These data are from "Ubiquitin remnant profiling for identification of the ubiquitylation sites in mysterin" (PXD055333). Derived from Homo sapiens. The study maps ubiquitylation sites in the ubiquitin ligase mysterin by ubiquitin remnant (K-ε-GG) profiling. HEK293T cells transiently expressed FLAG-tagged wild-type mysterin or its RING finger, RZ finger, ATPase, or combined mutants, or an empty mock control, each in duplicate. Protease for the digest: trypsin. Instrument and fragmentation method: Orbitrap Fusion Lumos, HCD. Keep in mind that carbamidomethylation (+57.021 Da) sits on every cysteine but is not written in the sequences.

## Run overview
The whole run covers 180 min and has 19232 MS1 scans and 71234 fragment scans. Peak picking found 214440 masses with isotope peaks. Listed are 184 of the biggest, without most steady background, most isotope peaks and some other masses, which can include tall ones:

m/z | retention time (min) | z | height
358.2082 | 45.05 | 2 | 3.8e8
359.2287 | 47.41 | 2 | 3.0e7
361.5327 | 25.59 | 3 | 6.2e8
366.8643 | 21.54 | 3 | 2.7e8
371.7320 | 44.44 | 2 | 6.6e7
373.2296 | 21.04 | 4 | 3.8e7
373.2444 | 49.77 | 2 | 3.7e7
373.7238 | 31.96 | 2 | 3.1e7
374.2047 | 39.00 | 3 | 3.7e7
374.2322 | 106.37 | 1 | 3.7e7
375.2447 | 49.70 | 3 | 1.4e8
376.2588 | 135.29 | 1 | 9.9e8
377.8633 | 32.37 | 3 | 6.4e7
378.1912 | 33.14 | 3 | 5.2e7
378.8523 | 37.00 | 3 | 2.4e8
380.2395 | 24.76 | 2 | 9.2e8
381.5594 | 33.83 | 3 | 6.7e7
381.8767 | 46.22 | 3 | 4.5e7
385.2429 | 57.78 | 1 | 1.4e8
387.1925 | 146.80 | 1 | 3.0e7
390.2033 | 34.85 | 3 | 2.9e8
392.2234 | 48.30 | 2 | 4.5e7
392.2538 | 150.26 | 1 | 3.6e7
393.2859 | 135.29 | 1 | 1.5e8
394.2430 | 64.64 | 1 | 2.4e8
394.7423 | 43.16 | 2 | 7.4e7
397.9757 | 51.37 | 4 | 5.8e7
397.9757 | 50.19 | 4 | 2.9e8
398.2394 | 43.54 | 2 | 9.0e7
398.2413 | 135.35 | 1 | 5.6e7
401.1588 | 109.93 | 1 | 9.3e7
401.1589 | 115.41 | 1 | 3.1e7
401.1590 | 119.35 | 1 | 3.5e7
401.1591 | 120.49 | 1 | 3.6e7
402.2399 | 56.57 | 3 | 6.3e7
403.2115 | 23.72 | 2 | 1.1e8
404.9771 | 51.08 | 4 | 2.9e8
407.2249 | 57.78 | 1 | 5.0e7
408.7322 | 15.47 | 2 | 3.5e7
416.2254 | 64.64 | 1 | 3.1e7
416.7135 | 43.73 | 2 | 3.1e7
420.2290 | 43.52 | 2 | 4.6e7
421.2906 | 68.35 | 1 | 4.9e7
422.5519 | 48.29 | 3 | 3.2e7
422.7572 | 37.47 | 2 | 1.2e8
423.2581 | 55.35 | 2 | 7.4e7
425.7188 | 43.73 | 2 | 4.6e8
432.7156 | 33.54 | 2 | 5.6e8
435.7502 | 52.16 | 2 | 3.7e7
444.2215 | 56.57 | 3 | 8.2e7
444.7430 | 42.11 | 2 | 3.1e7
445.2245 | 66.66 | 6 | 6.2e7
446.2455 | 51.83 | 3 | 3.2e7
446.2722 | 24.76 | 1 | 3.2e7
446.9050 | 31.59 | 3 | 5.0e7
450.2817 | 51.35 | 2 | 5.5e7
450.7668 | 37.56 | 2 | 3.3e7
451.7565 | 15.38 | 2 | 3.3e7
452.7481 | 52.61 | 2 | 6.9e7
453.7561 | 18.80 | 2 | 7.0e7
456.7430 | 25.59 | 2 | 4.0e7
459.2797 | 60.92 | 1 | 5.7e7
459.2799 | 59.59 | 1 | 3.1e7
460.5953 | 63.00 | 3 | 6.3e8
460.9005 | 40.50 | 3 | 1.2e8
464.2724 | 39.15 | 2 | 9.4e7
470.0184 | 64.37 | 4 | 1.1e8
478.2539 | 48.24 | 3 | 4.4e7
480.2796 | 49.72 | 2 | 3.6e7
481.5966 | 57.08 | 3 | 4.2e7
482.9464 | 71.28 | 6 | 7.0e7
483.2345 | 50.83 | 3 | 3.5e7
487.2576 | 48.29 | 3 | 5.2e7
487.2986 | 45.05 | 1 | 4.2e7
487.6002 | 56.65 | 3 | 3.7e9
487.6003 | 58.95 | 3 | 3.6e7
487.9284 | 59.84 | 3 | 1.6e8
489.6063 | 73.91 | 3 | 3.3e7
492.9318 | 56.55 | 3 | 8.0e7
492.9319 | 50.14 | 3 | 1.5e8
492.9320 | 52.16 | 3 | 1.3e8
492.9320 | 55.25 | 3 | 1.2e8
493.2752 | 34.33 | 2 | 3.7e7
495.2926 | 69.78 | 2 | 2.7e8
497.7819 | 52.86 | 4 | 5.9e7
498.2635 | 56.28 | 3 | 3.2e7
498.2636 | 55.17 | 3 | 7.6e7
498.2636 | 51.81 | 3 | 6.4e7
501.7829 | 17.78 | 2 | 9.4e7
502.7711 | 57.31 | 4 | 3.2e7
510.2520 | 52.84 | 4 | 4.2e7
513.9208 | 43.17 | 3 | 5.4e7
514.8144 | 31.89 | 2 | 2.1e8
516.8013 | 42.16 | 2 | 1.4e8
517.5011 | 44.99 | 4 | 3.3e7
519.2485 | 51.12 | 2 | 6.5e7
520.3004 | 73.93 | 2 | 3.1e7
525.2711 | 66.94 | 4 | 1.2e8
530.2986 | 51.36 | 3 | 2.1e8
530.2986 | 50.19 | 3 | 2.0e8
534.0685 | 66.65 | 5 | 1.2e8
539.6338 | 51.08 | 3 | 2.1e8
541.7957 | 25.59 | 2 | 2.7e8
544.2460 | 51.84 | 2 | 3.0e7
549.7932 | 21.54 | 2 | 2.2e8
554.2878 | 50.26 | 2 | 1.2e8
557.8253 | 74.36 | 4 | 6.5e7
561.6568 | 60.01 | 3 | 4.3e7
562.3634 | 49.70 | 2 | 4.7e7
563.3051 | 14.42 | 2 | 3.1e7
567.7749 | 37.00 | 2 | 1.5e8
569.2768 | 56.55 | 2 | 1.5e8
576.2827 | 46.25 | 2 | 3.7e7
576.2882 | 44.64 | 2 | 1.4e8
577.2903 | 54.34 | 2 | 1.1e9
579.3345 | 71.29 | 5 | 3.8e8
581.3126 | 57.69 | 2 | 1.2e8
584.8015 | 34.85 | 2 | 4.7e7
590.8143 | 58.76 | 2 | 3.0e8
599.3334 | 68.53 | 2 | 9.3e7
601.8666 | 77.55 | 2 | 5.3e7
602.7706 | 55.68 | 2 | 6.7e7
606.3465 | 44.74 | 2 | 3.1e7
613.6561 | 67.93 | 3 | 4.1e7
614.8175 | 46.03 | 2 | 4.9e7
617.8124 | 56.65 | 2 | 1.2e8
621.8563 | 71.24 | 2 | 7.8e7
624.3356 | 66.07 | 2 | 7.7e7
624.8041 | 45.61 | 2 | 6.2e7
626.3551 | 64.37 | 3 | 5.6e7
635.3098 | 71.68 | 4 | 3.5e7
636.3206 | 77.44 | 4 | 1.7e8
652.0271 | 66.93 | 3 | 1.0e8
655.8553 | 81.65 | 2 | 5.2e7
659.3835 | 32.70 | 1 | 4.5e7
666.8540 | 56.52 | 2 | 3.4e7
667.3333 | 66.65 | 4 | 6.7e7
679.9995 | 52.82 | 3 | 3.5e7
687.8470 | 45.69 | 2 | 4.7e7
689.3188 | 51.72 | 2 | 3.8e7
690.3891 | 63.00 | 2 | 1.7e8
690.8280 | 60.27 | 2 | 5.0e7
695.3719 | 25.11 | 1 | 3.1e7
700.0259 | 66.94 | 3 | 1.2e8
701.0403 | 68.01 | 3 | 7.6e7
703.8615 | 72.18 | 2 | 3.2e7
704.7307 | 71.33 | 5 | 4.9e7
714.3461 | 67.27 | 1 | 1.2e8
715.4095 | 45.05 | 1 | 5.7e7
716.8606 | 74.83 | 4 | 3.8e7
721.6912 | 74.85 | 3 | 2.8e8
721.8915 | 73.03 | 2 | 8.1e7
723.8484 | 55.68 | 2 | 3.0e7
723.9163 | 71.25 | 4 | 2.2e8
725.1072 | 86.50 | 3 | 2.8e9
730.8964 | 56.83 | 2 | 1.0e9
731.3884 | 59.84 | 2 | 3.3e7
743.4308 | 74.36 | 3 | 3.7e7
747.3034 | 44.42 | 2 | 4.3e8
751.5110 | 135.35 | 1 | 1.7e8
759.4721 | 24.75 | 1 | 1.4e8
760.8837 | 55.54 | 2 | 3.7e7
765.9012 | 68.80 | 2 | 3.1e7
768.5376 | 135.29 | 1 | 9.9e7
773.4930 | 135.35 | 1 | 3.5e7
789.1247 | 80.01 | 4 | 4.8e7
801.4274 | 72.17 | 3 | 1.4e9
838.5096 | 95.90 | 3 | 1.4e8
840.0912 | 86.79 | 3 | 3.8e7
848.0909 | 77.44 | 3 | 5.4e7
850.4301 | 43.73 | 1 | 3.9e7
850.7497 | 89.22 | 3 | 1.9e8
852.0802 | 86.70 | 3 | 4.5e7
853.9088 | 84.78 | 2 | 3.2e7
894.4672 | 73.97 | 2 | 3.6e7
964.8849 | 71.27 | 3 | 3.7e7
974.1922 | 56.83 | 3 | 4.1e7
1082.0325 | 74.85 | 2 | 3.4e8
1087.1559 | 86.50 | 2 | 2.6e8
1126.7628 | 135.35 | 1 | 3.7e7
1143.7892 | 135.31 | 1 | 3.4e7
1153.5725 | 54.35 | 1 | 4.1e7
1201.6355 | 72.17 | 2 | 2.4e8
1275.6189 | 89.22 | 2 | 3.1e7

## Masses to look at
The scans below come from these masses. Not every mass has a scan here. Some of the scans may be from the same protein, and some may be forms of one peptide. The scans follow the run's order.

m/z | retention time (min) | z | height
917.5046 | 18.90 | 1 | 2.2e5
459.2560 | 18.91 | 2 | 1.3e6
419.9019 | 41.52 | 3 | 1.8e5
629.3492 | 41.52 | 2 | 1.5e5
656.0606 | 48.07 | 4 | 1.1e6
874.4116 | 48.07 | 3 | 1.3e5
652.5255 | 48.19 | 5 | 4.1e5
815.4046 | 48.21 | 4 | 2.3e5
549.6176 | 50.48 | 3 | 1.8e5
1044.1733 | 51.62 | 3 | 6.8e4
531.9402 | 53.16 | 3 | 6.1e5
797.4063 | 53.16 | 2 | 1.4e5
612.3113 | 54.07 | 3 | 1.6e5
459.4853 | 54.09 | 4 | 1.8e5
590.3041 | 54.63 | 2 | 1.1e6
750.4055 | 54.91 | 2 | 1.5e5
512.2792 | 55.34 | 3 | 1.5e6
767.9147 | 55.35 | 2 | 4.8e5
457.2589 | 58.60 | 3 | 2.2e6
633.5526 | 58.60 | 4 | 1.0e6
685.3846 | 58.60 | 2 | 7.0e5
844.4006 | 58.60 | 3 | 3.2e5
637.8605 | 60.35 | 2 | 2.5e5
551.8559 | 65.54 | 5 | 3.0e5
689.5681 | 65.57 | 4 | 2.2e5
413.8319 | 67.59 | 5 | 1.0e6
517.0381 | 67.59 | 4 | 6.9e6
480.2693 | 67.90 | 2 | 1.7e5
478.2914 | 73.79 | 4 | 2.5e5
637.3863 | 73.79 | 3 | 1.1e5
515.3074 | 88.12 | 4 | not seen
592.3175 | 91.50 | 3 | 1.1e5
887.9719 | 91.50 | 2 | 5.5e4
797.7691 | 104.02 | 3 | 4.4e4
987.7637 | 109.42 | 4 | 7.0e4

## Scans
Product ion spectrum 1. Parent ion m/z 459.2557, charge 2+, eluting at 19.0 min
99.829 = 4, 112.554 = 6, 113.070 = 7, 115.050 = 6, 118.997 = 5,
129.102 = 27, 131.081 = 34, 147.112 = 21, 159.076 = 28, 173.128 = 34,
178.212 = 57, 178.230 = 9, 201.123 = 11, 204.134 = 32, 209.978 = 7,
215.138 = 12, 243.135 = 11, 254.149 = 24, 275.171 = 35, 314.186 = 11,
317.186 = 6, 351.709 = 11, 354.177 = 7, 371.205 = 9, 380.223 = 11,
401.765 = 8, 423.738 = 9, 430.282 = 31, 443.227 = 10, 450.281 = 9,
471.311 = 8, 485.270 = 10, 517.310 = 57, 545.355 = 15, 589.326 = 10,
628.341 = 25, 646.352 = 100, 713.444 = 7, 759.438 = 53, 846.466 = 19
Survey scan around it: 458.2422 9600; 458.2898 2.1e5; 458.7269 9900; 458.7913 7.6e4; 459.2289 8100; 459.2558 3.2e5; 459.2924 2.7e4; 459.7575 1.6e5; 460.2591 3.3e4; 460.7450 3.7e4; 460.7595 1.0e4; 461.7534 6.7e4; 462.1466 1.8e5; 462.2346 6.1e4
Explained peaks: 129.10 y1-H2O; 131.08 a2; 147.11 y1; 159.08 b2; 173.13 internal-SL-CO; 201.12 internal-SL; 204.13 y2; 215.14 internal-LE-CO; 243.14 internal-LE; 254.15 b3-H2O; 275.17 y3; 371.21 internal-K[GG]AG; 380.22 y6²⁺; 423.74 y7²⁺; 443.23 internal-EK[GG]A; 485.27 internal-LEK[GG]; 517.31 y4; 628.34 y5-H2O; 646.35 y5; 759.44 y6; 846.47 y7
Interpretation: ASLEK[GG]AGK 0.99

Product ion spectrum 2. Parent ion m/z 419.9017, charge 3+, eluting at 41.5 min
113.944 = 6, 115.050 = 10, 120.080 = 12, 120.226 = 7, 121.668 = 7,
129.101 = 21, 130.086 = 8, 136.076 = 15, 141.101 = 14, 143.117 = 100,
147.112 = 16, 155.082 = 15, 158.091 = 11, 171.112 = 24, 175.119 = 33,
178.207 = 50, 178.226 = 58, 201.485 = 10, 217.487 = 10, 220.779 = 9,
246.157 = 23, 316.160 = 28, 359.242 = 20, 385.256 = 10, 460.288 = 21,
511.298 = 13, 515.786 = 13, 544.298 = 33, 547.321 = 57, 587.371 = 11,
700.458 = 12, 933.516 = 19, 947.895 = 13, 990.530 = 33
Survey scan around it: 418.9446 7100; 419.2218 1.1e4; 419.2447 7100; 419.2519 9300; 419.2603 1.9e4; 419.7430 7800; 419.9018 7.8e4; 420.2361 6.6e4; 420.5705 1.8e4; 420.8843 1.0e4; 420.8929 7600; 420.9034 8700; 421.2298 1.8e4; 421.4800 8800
Explained peaks: 143.12 a2; 155.08 internal-PG; 158.09 y1-NH3; 171.11 b2; 175.12 y1; 246.16 y2; 359.24 y3; 460.29 y4; 544.30 y10²⁺; 547.32 y5; 933.52 y8; 990.53 y9
Interpretation: GLPGSGK[GG]STLAR 0.99

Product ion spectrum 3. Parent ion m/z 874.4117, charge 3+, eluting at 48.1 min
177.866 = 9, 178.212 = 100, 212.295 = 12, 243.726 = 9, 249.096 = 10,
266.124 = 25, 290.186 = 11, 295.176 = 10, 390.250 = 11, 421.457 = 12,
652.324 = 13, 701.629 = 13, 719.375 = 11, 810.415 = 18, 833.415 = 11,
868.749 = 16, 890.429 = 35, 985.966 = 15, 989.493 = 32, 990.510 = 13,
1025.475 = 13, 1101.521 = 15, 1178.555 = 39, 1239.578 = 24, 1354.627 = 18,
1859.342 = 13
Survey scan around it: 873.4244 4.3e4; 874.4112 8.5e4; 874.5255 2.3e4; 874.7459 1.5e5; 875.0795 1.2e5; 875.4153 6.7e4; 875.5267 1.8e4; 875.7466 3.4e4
Explained peaks: 249.10 b2-NH3; 266.12 b2; 295.18 y5²⁺; 390.25 y3; 652.32 b6; 833.42 y7; 868.75 precursor-NH3³⁺; 890.43 y8; 989.49 y9; 1025.48 b10; 1178.56 y21²⁺; 1239.58 y11; 1354.63 y12
Interpretation: HQGVMVGMGQK[GG]DSYVGDEAQSKR 0.90

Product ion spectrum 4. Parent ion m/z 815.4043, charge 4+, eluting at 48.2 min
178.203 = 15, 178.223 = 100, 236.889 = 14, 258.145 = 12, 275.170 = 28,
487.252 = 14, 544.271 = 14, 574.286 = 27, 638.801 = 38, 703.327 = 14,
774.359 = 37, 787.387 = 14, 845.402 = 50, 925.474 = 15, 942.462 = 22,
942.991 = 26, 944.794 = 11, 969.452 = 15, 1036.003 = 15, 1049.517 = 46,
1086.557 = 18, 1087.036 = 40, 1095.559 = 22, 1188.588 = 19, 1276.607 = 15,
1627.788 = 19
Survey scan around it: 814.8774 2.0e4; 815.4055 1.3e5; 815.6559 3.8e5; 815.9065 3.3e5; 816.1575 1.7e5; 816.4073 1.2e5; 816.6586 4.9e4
Explained peaks: 258.15 b2; 275.17 y2; 487.25 y4; 544.27 y9²⁺; 574.29 y5; 638.80 b11²⁺; 703.33 y6; 774.36 y7; 845.40 y8; 942.46 y17²⁺; 1036.00 b19²⁺; 1049.52 y19²⁺; 1086.56 b20²⁺; 1188.59 y10; 1276.61 b11; 1627.79 y14
Interpretation: KESKEEETSIDVAGKPNEVTK[GG]AAESPDQK 0.90

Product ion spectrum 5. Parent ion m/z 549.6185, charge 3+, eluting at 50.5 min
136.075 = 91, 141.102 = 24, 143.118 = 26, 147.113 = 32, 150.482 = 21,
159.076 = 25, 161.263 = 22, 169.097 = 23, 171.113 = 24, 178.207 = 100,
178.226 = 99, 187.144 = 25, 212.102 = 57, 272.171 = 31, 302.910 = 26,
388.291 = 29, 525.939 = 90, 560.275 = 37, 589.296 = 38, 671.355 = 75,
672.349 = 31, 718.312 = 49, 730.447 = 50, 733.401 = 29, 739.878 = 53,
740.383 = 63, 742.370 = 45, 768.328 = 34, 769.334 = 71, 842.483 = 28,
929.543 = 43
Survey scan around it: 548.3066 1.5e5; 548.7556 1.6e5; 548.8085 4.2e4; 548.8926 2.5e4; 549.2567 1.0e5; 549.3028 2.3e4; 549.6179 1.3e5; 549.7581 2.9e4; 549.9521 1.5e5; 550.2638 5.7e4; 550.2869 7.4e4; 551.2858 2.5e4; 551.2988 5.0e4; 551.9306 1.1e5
Explained peaks: 136.08 imm(Y); 141.10 a2; 147.11 y1; 169.10 b2; 388.29 y3; 525.94 y14³⁺; 718.31 b7; 730.45 y6; 739.88 y13²⁺; 740.38 y13²⁺ isotope; 929.54 y8
Interpretation: APGAEEYAQQDVLKK 0.90

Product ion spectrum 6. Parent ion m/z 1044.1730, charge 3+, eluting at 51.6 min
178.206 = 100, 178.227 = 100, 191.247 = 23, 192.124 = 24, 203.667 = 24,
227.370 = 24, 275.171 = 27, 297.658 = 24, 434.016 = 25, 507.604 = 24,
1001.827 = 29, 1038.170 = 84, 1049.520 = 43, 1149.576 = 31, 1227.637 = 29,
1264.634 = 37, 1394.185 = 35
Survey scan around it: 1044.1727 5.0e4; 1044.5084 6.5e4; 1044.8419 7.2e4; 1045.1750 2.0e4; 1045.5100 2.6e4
Explained peaks: 275.17 y2; 1038.17 precursor-H2O³⁺; 1049.52 y19²⁺; 1149.58 y21²⁺; 1264.63 y23²⁺
Interpretation: ESKEEETSIDVAGK[GG]PNEVTKAAESPDQK 0.35 or ESKEEETSIDVAGKPNEVTK[GG]AAESPDQK 0.20 or ESKEEETSIDVAGKPNEVTKAAESPDQK[GG] 0.05

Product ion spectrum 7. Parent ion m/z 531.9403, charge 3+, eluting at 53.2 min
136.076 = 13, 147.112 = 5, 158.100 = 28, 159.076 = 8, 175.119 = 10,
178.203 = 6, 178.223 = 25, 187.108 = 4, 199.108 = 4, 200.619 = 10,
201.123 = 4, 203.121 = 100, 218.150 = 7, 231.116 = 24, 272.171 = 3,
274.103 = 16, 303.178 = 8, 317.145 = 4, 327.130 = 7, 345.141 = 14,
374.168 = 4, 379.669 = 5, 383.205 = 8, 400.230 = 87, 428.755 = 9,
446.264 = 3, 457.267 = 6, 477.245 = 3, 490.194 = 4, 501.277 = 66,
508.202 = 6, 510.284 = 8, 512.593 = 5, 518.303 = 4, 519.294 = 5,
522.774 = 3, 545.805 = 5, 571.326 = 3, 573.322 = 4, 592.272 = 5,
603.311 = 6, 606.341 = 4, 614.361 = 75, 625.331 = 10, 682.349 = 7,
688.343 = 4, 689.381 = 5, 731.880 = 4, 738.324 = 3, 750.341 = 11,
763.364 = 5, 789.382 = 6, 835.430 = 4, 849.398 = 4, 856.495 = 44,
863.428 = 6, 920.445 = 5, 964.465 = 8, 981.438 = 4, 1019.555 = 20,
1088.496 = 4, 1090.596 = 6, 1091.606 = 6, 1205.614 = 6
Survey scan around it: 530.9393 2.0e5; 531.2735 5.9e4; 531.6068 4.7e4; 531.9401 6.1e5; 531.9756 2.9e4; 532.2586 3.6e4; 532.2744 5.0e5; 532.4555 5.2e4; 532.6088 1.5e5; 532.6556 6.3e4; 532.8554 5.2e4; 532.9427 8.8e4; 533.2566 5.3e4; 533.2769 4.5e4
Explained peaks: 136.08 imm(Y); 159.08 internal-SA; 175.12 y1; 187.11 internal-VS; 199.11 internal-TP; 200.62 y4²⁺; 201.12 y4²⁺ isotope; 203.12 a2; 231.12 b2; 274.10 internal-SAD; 303.18 y3; 345.14 internal-SADA; 383.21 y4-NH3; 400.23 y4; 428.76 y7²⁺; 477.25 internal-AYK[GG]; 501.28 y5; 510.28 y8²⁺; 519.29 internal-YK[GG]I; 545.81 y9²⁺; 592.27 internal-DAYK[GG]; 603.31 y10²⁺; 614.36 y6; 682.35 y12²⁺; 731.88 y13²⁺; 738.32 b7; 856.50 y7; 1019.56 y8; 1090.60 y9; 1091.61 y9 isotope; 1205.61 y10
Interpretation: MVSADAYK[GG]ITPGAR 0.99

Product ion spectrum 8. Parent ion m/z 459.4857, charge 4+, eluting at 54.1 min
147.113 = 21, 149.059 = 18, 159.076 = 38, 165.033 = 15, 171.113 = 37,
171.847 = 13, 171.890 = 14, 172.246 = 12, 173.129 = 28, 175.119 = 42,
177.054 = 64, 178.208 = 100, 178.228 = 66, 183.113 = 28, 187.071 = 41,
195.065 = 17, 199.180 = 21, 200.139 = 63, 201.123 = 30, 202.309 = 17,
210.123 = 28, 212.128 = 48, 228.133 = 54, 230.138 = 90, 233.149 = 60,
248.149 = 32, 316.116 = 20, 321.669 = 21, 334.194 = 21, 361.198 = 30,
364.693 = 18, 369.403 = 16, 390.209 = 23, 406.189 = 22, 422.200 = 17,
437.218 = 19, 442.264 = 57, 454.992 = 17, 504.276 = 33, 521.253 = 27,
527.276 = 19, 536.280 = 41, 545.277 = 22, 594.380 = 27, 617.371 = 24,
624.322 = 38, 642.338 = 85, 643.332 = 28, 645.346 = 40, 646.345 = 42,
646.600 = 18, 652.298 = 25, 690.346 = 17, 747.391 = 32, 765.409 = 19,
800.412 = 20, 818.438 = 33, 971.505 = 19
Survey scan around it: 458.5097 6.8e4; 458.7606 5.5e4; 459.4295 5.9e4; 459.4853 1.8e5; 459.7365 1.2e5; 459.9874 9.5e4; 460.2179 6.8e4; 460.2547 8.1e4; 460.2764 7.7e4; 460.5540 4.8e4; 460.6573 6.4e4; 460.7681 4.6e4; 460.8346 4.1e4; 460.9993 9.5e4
Explained peaks: 159.08 a2; 175.12 y1; 187.07 b2; 316.12 b3; 321.67 y5²⁺; 361.20 y2; 527.28 y4-H2O; 545.28 y4; 624.32 y5-H2O; 642.34 y5
Interpretation: GEELK[GG]GHNTLPSPWR 0.90

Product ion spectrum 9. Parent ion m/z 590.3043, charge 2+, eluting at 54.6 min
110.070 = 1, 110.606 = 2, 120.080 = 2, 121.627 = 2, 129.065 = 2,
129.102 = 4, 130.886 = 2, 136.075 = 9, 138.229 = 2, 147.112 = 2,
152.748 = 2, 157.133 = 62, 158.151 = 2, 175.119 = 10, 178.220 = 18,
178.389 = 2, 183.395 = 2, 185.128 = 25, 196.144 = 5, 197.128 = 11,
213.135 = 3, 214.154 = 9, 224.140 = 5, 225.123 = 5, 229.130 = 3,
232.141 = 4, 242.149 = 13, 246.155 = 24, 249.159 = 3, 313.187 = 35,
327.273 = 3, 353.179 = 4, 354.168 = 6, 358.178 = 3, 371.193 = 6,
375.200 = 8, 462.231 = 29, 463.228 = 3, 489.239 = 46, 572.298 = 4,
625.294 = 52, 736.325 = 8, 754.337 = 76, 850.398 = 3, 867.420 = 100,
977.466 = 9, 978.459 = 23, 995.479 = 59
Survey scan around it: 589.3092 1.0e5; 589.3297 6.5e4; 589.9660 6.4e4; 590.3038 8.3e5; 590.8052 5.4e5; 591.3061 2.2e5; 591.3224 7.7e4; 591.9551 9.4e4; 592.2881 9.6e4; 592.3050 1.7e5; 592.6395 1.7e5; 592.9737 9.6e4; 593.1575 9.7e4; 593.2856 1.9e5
Explained peaks: 136.08 imm(Y); 157.13 a2; 175.12 y1; 185.13 b2; 214.15 internal-IQ-CO; 229.13 y2-NH3; 242.15 internal-IQ; 246.16 y2; 313.19 b3; 353.18 internal-QLE-H2O; 371.19 internal-QLE; 375.20 y3; 462.23 y4; 489.24 y8-H2O²⁺; 625.29 y5; 736.33 y6-H2O; 754.34 y6; 850.40 y7-NH3; 867.42 y7; 977.47 y8-H2O; 978.46 y8-NH3; 995.48 y8
Interpretation: AIQLEYSEAR 0.99

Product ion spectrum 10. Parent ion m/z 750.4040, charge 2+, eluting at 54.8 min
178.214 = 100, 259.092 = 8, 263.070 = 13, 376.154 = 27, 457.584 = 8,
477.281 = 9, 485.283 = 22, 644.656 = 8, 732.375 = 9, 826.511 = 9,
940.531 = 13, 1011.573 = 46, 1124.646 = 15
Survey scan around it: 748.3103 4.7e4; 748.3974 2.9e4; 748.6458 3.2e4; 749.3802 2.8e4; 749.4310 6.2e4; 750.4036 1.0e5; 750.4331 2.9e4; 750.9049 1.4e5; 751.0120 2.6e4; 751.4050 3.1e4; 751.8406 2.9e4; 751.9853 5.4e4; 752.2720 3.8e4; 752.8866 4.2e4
Explained peaks: 263.07 b2; 376.15 b3; 485.28 y5; 940.53 y8; 1011.57 y9; 1124.65 y10
Interpretation: DM[Oxidation]LLANK[GG]VPAAAR 0.90

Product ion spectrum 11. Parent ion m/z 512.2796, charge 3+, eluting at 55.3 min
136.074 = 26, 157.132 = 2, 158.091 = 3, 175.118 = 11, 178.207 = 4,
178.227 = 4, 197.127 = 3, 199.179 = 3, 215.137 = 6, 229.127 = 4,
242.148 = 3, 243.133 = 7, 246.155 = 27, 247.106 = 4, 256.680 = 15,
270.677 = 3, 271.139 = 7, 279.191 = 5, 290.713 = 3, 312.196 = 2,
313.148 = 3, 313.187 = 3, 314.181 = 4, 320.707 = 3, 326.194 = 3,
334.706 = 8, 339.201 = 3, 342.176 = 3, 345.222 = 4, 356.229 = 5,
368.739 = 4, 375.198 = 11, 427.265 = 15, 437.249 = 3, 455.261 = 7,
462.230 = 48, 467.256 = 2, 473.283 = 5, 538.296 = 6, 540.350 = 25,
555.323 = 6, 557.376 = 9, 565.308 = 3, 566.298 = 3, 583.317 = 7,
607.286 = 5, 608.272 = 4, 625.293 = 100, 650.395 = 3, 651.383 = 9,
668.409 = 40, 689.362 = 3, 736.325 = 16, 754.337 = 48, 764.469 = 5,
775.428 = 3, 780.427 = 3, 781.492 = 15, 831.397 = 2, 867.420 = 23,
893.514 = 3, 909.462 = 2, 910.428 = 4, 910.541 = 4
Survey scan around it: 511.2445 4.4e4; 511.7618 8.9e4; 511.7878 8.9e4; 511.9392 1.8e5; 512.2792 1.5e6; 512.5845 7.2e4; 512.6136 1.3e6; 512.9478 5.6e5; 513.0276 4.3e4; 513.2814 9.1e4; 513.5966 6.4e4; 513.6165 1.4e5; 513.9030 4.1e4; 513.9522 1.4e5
Compared with scan 9, this peptide measures about 355.22 Da heavier. Shared peaks include scan 9's y1, y2, y3, y4, y5, y6 and y7. Moved by the same mass: scan 9's b2 to 540.35 (b4 here), b3 to 668.41 (b5 here).
Explained peaks: 136.07 imm(Y); 158.09 y1-NH3; 175.12 y1; 215.14 internal-LE-CO; 229.13 y2-NH3; 242.15 internal-IQ; 243.13 internal-LE; 246.16 y2; 270.68 b4²⁺; 313.15 y5²⁺; 313.19 internal-AIQ; 314.18 internal-K[GG]A; 326.19 b5-NH3²⁺; 334.71 b5²⁺; 339.20 b2-NH3; 356.23 b2; 375.20 y3; 427.27 b3; 462.23 y4; 540.35 b4; 555.32 internal-K[GG]AIQ; 607.29 y5-H2O; 608.27 y5-NH3; 625.29 y5; 650.40 b5-H2O; 651.38 b5-NH3; 668.41 b5; 736.33 y6-H2O; 754.34 y6; 764.47 b6-NH3; 781.49 b6; 867.42 y7; 893.51 b7-NH3; 910.54 b7
Interpretation: IK[GG]AIQLEYSEAR 0.99

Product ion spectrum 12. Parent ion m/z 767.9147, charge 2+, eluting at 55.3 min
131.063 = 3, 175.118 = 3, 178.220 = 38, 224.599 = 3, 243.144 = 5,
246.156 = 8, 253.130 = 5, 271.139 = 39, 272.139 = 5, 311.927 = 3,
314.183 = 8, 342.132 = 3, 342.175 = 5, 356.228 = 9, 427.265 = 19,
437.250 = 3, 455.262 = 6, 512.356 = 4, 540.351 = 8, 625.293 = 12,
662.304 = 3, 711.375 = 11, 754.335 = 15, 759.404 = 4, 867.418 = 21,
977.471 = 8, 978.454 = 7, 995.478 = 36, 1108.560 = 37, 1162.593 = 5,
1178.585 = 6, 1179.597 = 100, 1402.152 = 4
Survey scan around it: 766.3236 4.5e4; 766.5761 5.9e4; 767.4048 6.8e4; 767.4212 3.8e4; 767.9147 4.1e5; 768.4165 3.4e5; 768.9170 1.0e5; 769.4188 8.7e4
Same neutral mass as scan 11, at another charge and at about the same time. Recurring here: that scan's b2, b3, b4, y1, y2, y5, y6 and y7.
Explained peaks: 175.12 y1; 246.16 y2; 314.18 internal-K[GG]A; 356.23 b2; 427.27 b3; 512.36 a4; 540.35 b4; 625.29 y5; 711.38 y11²⁺; 754.34 y6; 759.40 precursor-NH3²⁺; 867.42 y7; 977.47 y8-H2O; 978.45 y8-NH3; 995.48 y8; 1108.56 y9; 1179.60 y10
Interpretation: IK[GG]AIQLEYSEAR 0.99

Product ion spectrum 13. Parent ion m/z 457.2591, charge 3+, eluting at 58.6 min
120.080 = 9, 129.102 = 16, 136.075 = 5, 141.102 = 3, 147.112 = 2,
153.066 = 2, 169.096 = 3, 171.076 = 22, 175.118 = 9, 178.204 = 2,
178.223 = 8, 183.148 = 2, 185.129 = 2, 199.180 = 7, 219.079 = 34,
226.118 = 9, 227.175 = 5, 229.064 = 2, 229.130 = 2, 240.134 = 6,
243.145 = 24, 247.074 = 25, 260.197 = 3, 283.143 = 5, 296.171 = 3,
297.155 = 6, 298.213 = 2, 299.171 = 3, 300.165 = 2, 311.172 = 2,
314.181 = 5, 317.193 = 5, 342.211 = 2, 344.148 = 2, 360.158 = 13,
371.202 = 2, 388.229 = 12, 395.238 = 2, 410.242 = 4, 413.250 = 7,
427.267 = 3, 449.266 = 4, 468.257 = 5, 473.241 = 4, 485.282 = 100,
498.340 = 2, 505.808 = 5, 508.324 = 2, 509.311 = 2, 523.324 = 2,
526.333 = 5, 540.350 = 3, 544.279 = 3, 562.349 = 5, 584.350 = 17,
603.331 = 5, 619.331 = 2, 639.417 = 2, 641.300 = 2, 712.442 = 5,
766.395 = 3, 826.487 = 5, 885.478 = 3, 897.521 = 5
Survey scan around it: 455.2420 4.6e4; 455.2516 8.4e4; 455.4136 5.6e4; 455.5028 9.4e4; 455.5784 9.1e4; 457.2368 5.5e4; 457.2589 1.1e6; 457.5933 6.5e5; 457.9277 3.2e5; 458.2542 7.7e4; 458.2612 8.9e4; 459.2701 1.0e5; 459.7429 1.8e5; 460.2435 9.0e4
Explained peaks: 141.10 internal-PA-CO; 169.10 internal-PA; 175.12 y1; 185.13 internal-LA; 199.18 internal-LL-CO; 219.08 a2; 227.18 internal-LL; 229.06 b2-H2O; 229.13 y2-NH3; 240.13 internal-PAA; 243.15 y5²⁺; 247.07 b2; 298.21 internal-LLA; 299.17 internal-LAN; 300.17 y3-NH3; 311.17 internal-PAAA; 314.18 internal-ANK; 317.19 y3; 342.21 internal-NKV; 360.16 b3; 371.20 y4-NH3; 388.23 y4; 413.25 internal-ANKV; 427.27 internal-LANK; 449.27 y9²⁺; 468.26 y5-NH3; 473.24 b4; 485.28 y5; 505.81 y10²⁺; 544.28 b5; 562.35 y11²⁺; 584.35 y6; 641.30 b6-NH3; 712.44 y7; 826.49 y8; 885.48 b8; 897.52 y9
Interpretation: DMLLANKVPAAAR 0.99

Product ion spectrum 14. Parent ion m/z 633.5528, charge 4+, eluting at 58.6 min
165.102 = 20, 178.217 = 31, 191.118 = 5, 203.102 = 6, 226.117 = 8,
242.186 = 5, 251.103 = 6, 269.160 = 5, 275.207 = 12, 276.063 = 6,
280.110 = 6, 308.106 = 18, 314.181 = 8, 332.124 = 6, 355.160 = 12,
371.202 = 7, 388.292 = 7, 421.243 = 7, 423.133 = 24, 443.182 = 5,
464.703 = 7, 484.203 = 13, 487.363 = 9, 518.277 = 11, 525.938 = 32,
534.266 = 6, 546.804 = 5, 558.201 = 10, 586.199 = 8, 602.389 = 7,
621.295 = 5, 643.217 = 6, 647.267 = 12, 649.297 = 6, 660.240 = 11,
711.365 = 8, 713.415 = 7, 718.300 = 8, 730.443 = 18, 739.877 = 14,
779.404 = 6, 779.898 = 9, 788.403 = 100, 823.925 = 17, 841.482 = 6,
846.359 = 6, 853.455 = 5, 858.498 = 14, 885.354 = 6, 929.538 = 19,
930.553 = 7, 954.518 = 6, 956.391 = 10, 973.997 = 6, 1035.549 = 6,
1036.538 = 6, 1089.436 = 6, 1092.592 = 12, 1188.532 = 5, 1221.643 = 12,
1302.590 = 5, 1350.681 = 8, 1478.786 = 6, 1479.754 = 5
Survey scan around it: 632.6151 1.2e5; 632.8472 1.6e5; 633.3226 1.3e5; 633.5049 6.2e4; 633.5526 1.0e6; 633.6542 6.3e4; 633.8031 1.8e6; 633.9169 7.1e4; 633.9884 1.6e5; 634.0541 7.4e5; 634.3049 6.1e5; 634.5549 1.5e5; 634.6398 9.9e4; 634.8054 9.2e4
Against scan 5, this peptide measures about 884.35 Da heavier. Shared peaks include scan 5's y3, y6, y8, y13²⁺ and y14³⁺.
Explained peaks: 226.12 internal-APG; 242.19 internal-LK; 275.21 y2; 276.06 internal-CD; 280.11 a2; 308.11 b2; 314.18 internal-K[GG]A; 355.16 internal-PGAE; 371.20 internal-GK[GG]A; 388.29 y3; 421.24 y7-NH3²⁺; 423.13 b3; 443.18 b6²⁺; 484.20 internal-PGAEE; 487.36 y4; 525.94 y14³⁺; 534.27 internal-YGK[GG]A; 546.80 y9²⁺; 558.20 a4; 586.20 b4; 602.39 y5; 643.22 b5; 647.27 b11-NH3²⁺; 711.37 y12²⁺; 713.42 y6-NH3; 730.44 y6; 739.88 y13²⁺; 779.40 y14-H2O²⁺; 779.90 y14-NH3²⁺; 788.40 y14²⁺; 823.93 y15²⁺; 841.48 y7-NH3; 858.50 y7; 885.35 b6; 929.54 y8; 956.39 b7; 1092.59 y9; 1221.64 y10; 1350.68 y11
Interpretation: FCDYGK[GG]APGAEEYAQQDVLKK 0.99

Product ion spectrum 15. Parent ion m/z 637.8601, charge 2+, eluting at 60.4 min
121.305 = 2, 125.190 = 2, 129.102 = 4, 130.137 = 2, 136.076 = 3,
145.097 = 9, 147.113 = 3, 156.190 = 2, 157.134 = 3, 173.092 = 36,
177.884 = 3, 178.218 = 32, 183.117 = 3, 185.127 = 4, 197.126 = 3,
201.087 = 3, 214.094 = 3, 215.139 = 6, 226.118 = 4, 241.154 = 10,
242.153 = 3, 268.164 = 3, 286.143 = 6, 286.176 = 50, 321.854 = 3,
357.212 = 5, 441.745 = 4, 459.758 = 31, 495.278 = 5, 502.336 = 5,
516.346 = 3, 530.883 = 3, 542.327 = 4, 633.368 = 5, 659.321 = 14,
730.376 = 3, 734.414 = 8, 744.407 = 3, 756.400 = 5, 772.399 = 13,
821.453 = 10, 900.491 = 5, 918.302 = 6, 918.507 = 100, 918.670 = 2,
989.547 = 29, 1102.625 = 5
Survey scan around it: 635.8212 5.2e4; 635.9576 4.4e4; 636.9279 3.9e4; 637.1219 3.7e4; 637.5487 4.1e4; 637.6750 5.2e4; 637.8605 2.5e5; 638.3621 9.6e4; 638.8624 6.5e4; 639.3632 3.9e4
Explained peaks: 129.10 y1-H2O; 145.10 a2; 147.11 y1; 157.13 internal-AL-CO; 173.09 b2; 185.13 internal-AL; 268.16 b3-H2O; 286.18 b3; 357.21 b4; 459.76 y7²⁺; 495.28 y8²⁺; 502.34 y3; 633.37 y4; 659.32 internal-PSTMK[GG]; 734.41 y5; 772.40 internal-PSTMK[GG]I; 821.45 y6; 900.49 y7-H2O; 918.51 y7; 989.55 y8; 1102.63 y9
Interpretation: TALAPSTMK[GG]IK 0.98

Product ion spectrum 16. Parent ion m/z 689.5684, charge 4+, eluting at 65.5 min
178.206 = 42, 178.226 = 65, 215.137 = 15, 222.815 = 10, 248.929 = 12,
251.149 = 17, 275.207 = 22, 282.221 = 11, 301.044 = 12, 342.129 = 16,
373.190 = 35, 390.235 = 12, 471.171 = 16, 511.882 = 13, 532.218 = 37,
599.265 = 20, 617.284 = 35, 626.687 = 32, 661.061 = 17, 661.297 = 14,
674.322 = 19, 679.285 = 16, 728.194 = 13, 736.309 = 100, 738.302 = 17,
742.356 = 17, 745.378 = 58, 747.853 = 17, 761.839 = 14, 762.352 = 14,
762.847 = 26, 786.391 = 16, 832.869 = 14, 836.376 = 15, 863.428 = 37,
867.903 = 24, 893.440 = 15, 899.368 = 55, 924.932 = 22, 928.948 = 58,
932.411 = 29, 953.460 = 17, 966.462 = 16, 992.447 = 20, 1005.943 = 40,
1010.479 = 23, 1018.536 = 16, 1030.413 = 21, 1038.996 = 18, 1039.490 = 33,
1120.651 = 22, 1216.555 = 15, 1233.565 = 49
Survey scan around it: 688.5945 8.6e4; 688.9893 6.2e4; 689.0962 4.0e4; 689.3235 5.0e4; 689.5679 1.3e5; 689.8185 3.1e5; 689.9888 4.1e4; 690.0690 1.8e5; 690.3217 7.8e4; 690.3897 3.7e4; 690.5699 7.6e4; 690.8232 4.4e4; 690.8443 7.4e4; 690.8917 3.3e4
Explained peaks: 251.15 internal-LH; 275.21 y2; 342.13 internal-PED; 373.19 y6²⁺; 390.24 y3; 471.17 internal-PEED; 532.22 b4; 599.27 internal-PEEDK; 617.28 y10²⁺; 679.29 b5; 736.31 b6; 742.36 y12²⁺; 745.38 y6; 761.84 b11²⁺; 863.43 y13²⁺; 899.37 b7; 928.95 y14²⁺; 932.41 b14²⁺; 1005.94 b15²⁺; 1010.48 y15²⁺; 1030.41 b8; 1039.00 y16²⁺; 1039.49 y16²⁺ isotope; 1233.57 y10
Interpretation: DREMFGYMK[GG]LHPEDFPEEDKK 0.99

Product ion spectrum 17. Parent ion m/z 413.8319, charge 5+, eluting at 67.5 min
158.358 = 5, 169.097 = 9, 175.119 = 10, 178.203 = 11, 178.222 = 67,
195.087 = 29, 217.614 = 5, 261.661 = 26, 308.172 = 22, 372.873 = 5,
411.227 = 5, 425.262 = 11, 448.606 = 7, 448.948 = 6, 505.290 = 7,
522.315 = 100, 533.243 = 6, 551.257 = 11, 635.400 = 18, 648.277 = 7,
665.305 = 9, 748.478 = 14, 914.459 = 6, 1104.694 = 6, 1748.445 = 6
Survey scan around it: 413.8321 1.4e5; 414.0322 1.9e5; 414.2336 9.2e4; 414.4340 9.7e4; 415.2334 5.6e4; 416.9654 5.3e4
Explained peaks: 169.10 internal-PA; 175.12 y1; 195.09 b2; 261.66 y4²⁺; 308.17 b3; 425.26 y3; 505.29 y4-NH3; 522.32 y4; 533.24 b5-H2O; 551.26 b5; 635.40 y5; 648.28 b6-NH3; 665.31 b6; 748.48 y6
Interpretation: GHLENNPALEK[GG]LLPHIR 0.99

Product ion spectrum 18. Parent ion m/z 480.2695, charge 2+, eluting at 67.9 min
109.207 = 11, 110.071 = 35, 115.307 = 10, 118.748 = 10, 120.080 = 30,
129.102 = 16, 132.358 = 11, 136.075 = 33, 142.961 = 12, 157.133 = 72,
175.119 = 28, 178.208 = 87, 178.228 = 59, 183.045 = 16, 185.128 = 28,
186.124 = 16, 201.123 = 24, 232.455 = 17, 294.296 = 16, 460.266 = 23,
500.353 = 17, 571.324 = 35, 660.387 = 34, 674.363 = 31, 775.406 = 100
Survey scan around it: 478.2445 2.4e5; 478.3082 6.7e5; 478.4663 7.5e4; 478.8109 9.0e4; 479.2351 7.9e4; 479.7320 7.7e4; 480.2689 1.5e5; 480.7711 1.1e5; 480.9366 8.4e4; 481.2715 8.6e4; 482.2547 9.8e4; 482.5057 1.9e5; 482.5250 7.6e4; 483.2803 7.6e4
Explained peaks: no ion series assigned
Interpretation: not identified

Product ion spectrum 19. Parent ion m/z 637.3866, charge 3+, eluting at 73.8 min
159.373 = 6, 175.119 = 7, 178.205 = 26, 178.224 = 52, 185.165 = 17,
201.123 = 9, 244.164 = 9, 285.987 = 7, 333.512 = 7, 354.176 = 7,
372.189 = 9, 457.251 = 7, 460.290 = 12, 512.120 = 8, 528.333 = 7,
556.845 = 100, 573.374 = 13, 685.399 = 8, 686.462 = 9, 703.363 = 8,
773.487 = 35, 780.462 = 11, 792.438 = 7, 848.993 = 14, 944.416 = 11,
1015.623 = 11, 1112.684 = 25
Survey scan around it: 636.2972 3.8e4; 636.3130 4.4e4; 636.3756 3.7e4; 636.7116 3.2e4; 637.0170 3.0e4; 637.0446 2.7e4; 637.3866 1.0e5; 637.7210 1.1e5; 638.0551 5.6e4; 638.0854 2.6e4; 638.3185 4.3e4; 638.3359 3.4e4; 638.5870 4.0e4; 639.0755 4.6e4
Explained peaks: 175.12 y1; 201.12 internal-SI; 354.18 b2-H2O; 372.19 b2; 460.29 y4; 556.85 y9²⁺; 573.37 y5; 685.40 b5; 686.46 y6; 773.49 y7; 780.46 b6-H2O; 1015.62 y8; 1112.68 y9
Interpretation: EK[GG]SIILPK[GG]SLISVVR 0.85

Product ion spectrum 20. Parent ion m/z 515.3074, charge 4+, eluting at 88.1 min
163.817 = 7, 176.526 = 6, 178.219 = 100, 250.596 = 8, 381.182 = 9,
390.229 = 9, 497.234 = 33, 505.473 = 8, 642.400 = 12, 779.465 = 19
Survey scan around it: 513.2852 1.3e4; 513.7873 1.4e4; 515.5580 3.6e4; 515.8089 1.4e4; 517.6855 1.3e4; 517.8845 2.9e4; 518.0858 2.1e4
Explained peaks: 390.23 y7²⁺; 642.40 y6; 779.47 y7
Interpretation: VIK[GG]GAEILEVLHSLPAVR 0.60

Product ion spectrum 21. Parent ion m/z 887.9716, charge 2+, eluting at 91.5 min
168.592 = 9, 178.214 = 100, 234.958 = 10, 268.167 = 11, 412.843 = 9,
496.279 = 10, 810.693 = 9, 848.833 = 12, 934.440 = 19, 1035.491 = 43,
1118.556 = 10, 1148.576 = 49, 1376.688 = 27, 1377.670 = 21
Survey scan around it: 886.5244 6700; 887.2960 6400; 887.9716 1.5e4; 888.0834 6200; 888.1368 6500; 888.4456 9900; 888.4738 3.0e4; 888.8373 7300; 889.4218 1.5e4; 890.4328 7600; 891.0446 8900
Explained peaks: 268.17 b3-H2O; 496.28 b5-H2O; 934.44 y8; 1035.49 y9; 1148.58 y10; 1376.69 y12
Interpretation: LTAIDILTTCAADIQR 0.90

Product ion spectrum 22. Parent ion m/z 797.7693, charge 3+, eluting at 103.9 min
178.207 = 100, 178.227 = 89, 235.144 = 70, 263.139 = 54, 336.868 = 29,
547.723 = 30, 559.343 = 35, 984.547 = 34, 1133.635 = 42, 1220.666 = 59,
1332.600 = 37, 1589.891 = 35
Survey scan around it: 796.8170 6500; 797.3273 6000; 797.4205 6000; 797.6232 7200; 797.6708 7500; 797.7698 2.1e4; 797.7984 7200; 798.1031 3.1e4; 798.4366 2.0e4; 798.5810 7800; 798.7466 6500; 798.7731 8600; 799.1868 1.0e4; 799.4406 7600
Explained peaks: 235.14 a2; 263.14 b2; 559.34 y5; 1133.64 y9; 1220.67 y10
Interpretation: YVNPETVAALLSGK[GG]FQGLIEK 0.60

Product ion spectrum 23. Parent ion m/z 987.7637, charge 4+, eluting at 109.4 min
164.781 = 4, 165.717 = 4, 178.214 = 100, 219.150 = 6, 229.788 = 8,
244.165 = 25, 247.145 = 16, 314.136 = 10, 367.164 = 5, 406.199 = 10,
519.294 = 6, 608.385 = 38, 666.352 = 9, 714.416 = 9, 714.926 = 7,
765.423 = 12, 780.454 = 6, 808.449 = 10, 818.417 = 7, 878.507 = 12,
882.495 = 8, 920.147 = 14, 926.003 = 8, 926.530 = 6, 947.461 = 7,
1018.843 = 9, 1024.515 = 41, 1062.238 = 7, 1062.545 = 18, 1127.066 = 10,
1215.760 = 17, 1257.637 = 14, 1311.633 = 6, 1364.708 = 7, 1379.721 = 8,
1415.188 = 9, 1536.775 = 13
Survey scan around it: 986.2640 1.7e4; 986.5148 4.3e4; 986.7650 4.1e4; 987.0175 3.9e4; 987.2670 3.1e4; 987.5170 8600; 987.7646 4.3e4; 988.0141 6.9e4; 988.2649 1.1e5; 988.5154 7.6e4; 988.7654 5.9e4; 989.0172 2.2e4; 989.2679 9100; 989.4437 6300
Explained peaks: 219.15 a2; 244.17 y2; 247.15 b2; 314.14 internal-PES; 406.20 internal-LYE; 608.39 y10²⁺; 714.42 y12²⁺; 765.42 b6; 808.45 y14²⁺; 878.51 b7; 1062.55 y18²⁺; 1127.07 y19²⁺; 1215.76 y10
Interpretation: VFLYELLPESPFFLECNSFTSPDPHK[GG]GLVLLPK 0.90

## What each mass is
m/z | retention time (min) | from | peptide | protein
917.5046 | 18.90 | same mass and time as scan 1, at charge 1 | ASLEK[GG]AGK | SLC16A1
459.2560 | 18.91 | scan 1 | ASLEK[GG]AGK | SLC16A1
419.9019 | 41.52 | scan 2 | GLPGSGK[GG]STLAR | CNP
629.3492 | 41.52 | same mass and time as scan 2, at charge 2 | GLPGSGK[GG]STLAR | CNP
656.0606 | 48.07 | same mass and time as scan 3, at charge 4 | HQGVMVGMGQK[GG]DSYVGDEAQSKR | ACTG1 (or a close relative)
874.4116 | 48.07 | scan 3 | HQGVMVGMGQK[GG]DSYVGDEAQSKR | ACTG1 (or a close relative)
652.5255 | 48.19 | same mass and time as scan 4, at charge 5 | KESKEEETSIDVAGKPNEVTK[GG]AAESPDQK | SLC16A1
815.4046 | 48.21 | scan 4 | KESKEEETSIDVAGKPNEVTK[GG]AAESPDQK | SLC16A1
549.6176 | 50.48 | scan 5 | APGAEEYAQQDVLKK | CNP
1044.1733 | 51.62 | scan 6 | ESKEEETSIDVAGK[GG]PNEVTKAAESPDQK (only a guess) | SLC16A1, if the peptide is right
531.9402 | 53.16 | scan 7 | MVSADAYK[GG]ITPGAR | CNP
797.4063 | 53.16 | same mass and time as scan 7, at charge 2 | MVSADAYK[GG]ITPGAR | CNP
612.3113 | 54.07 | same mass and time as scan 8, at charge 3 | GEELK[GG]GHNTLPSPWR | QARS1
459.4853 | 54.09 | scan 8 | GEELK[GG]GHNTLPSPWR | QARS1
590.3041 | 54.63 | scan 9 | AIQLEYSEAR | PSMD3
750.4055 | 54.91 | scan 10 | DM[Oxidation]LLANK[GG]VPAAAR | RPLP0 (or a close relative)
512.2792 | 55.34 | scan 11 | IK[GG]AIQLEYSEAR | PSMD3
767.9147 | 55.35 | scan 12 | IK[GG]AIQLEYSEAR | PSMD3
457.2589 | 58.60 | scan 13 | DMLLANKVPAAAR | RPLP0 (or a close relative)
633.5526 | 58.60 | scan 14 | FCDYGK[GG]APGAEEYAQQDVLKK | CNP
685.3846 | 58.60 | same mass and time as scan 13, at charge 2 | DMLLANKVPAAAR | RPLP0 (or a close relative)
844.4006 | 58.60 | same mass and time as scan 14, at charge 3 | FCDYGK[GG]APGAEEYAQQDVLKK | CNP
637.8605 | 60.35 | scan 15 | TALAPSTMK[GG]IK | ACTG1 (or a close relative)
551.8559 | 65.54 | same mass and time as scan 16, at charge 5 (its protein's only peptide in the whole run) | DREMFGYMK[GG]LHPEDFPEEDKK | NDUFC2 (rests on one peptide)
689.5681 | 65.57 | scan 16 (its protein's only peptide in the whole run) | DREMFGYMK[GG]LHPEDFPEEDKK | NDUFC2 (rests on one peptide)
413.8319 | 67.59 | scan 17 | GHLENNPALEK[GG]LLPHIR | RPLP0
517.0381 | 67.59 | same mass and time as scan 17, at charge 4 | GHLENNPALEK[GG]LLPHIR | RPLP0
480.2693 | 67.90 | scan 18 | no label | -
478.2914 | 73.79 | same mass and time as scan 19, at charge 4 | EK[GG]SIILPK[GG]SLISVVR | IFNGR1
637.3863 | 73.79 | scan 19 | EK[GG]SIILPK[GG]SLISVVR | IFNGR1
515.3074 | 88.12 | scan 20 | VIK[GG]GAEILEVLHSLPAVR (uncertain) | PSMD6, if the peptide is right
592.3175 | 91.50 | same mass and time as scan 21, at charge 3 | LTAIDILTTCAADIQR | SNRNP200
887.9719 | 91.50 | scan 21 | LTAIDILTTCAADIQR | SNRNP200
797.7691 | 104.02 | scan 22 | YVNPETVAALLSGK[GG]FQGLIEK (uncertain) | CDC25C, if the peptide is right
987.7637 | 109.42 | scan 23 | VFLYELLPESPFFLECNSFTSPDPHK[GG]GLVLLPK | CORO7

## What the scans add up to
- Scans 1 and 4: 2 peptides of Monocarboxylate transporter 1 (SLC16A1, P53985). These scans cover residues 212-219 and 459-487 of its 500 residues. Scan 6 may belong here too.
- Scans 2, 5, 7 and 14: 4 peptides of 2',3'-cyclic-nucleotide 3'-phosphodiesterase (CNP, P09543). These scans cover residues 57-68, 80-93 and 256-276 of its 421 residues.
- Scans 3 and 15: 2 peptides of Actin, cytoplasmic 2 (ACTG1, P63261). These scans cover residues 40-62 and 318-328 of its 375 residues. Each could also come from a close relative.
- Scans 9, 11 and 12: 2 peptides of 26S proteasome non-ATPase regulatory subunit 3 (PSMD3, O43242). These scans cover residues 295-306 of its 534 residues.
- Scans 10, 13 and 17: 2 peptides of Large ribosomal subunit protein uL10 (RPLP0, P05388). These scans cover residues 67-83 and 100-112 of its 317 residues. 1 of the peptides could also come from a close relative.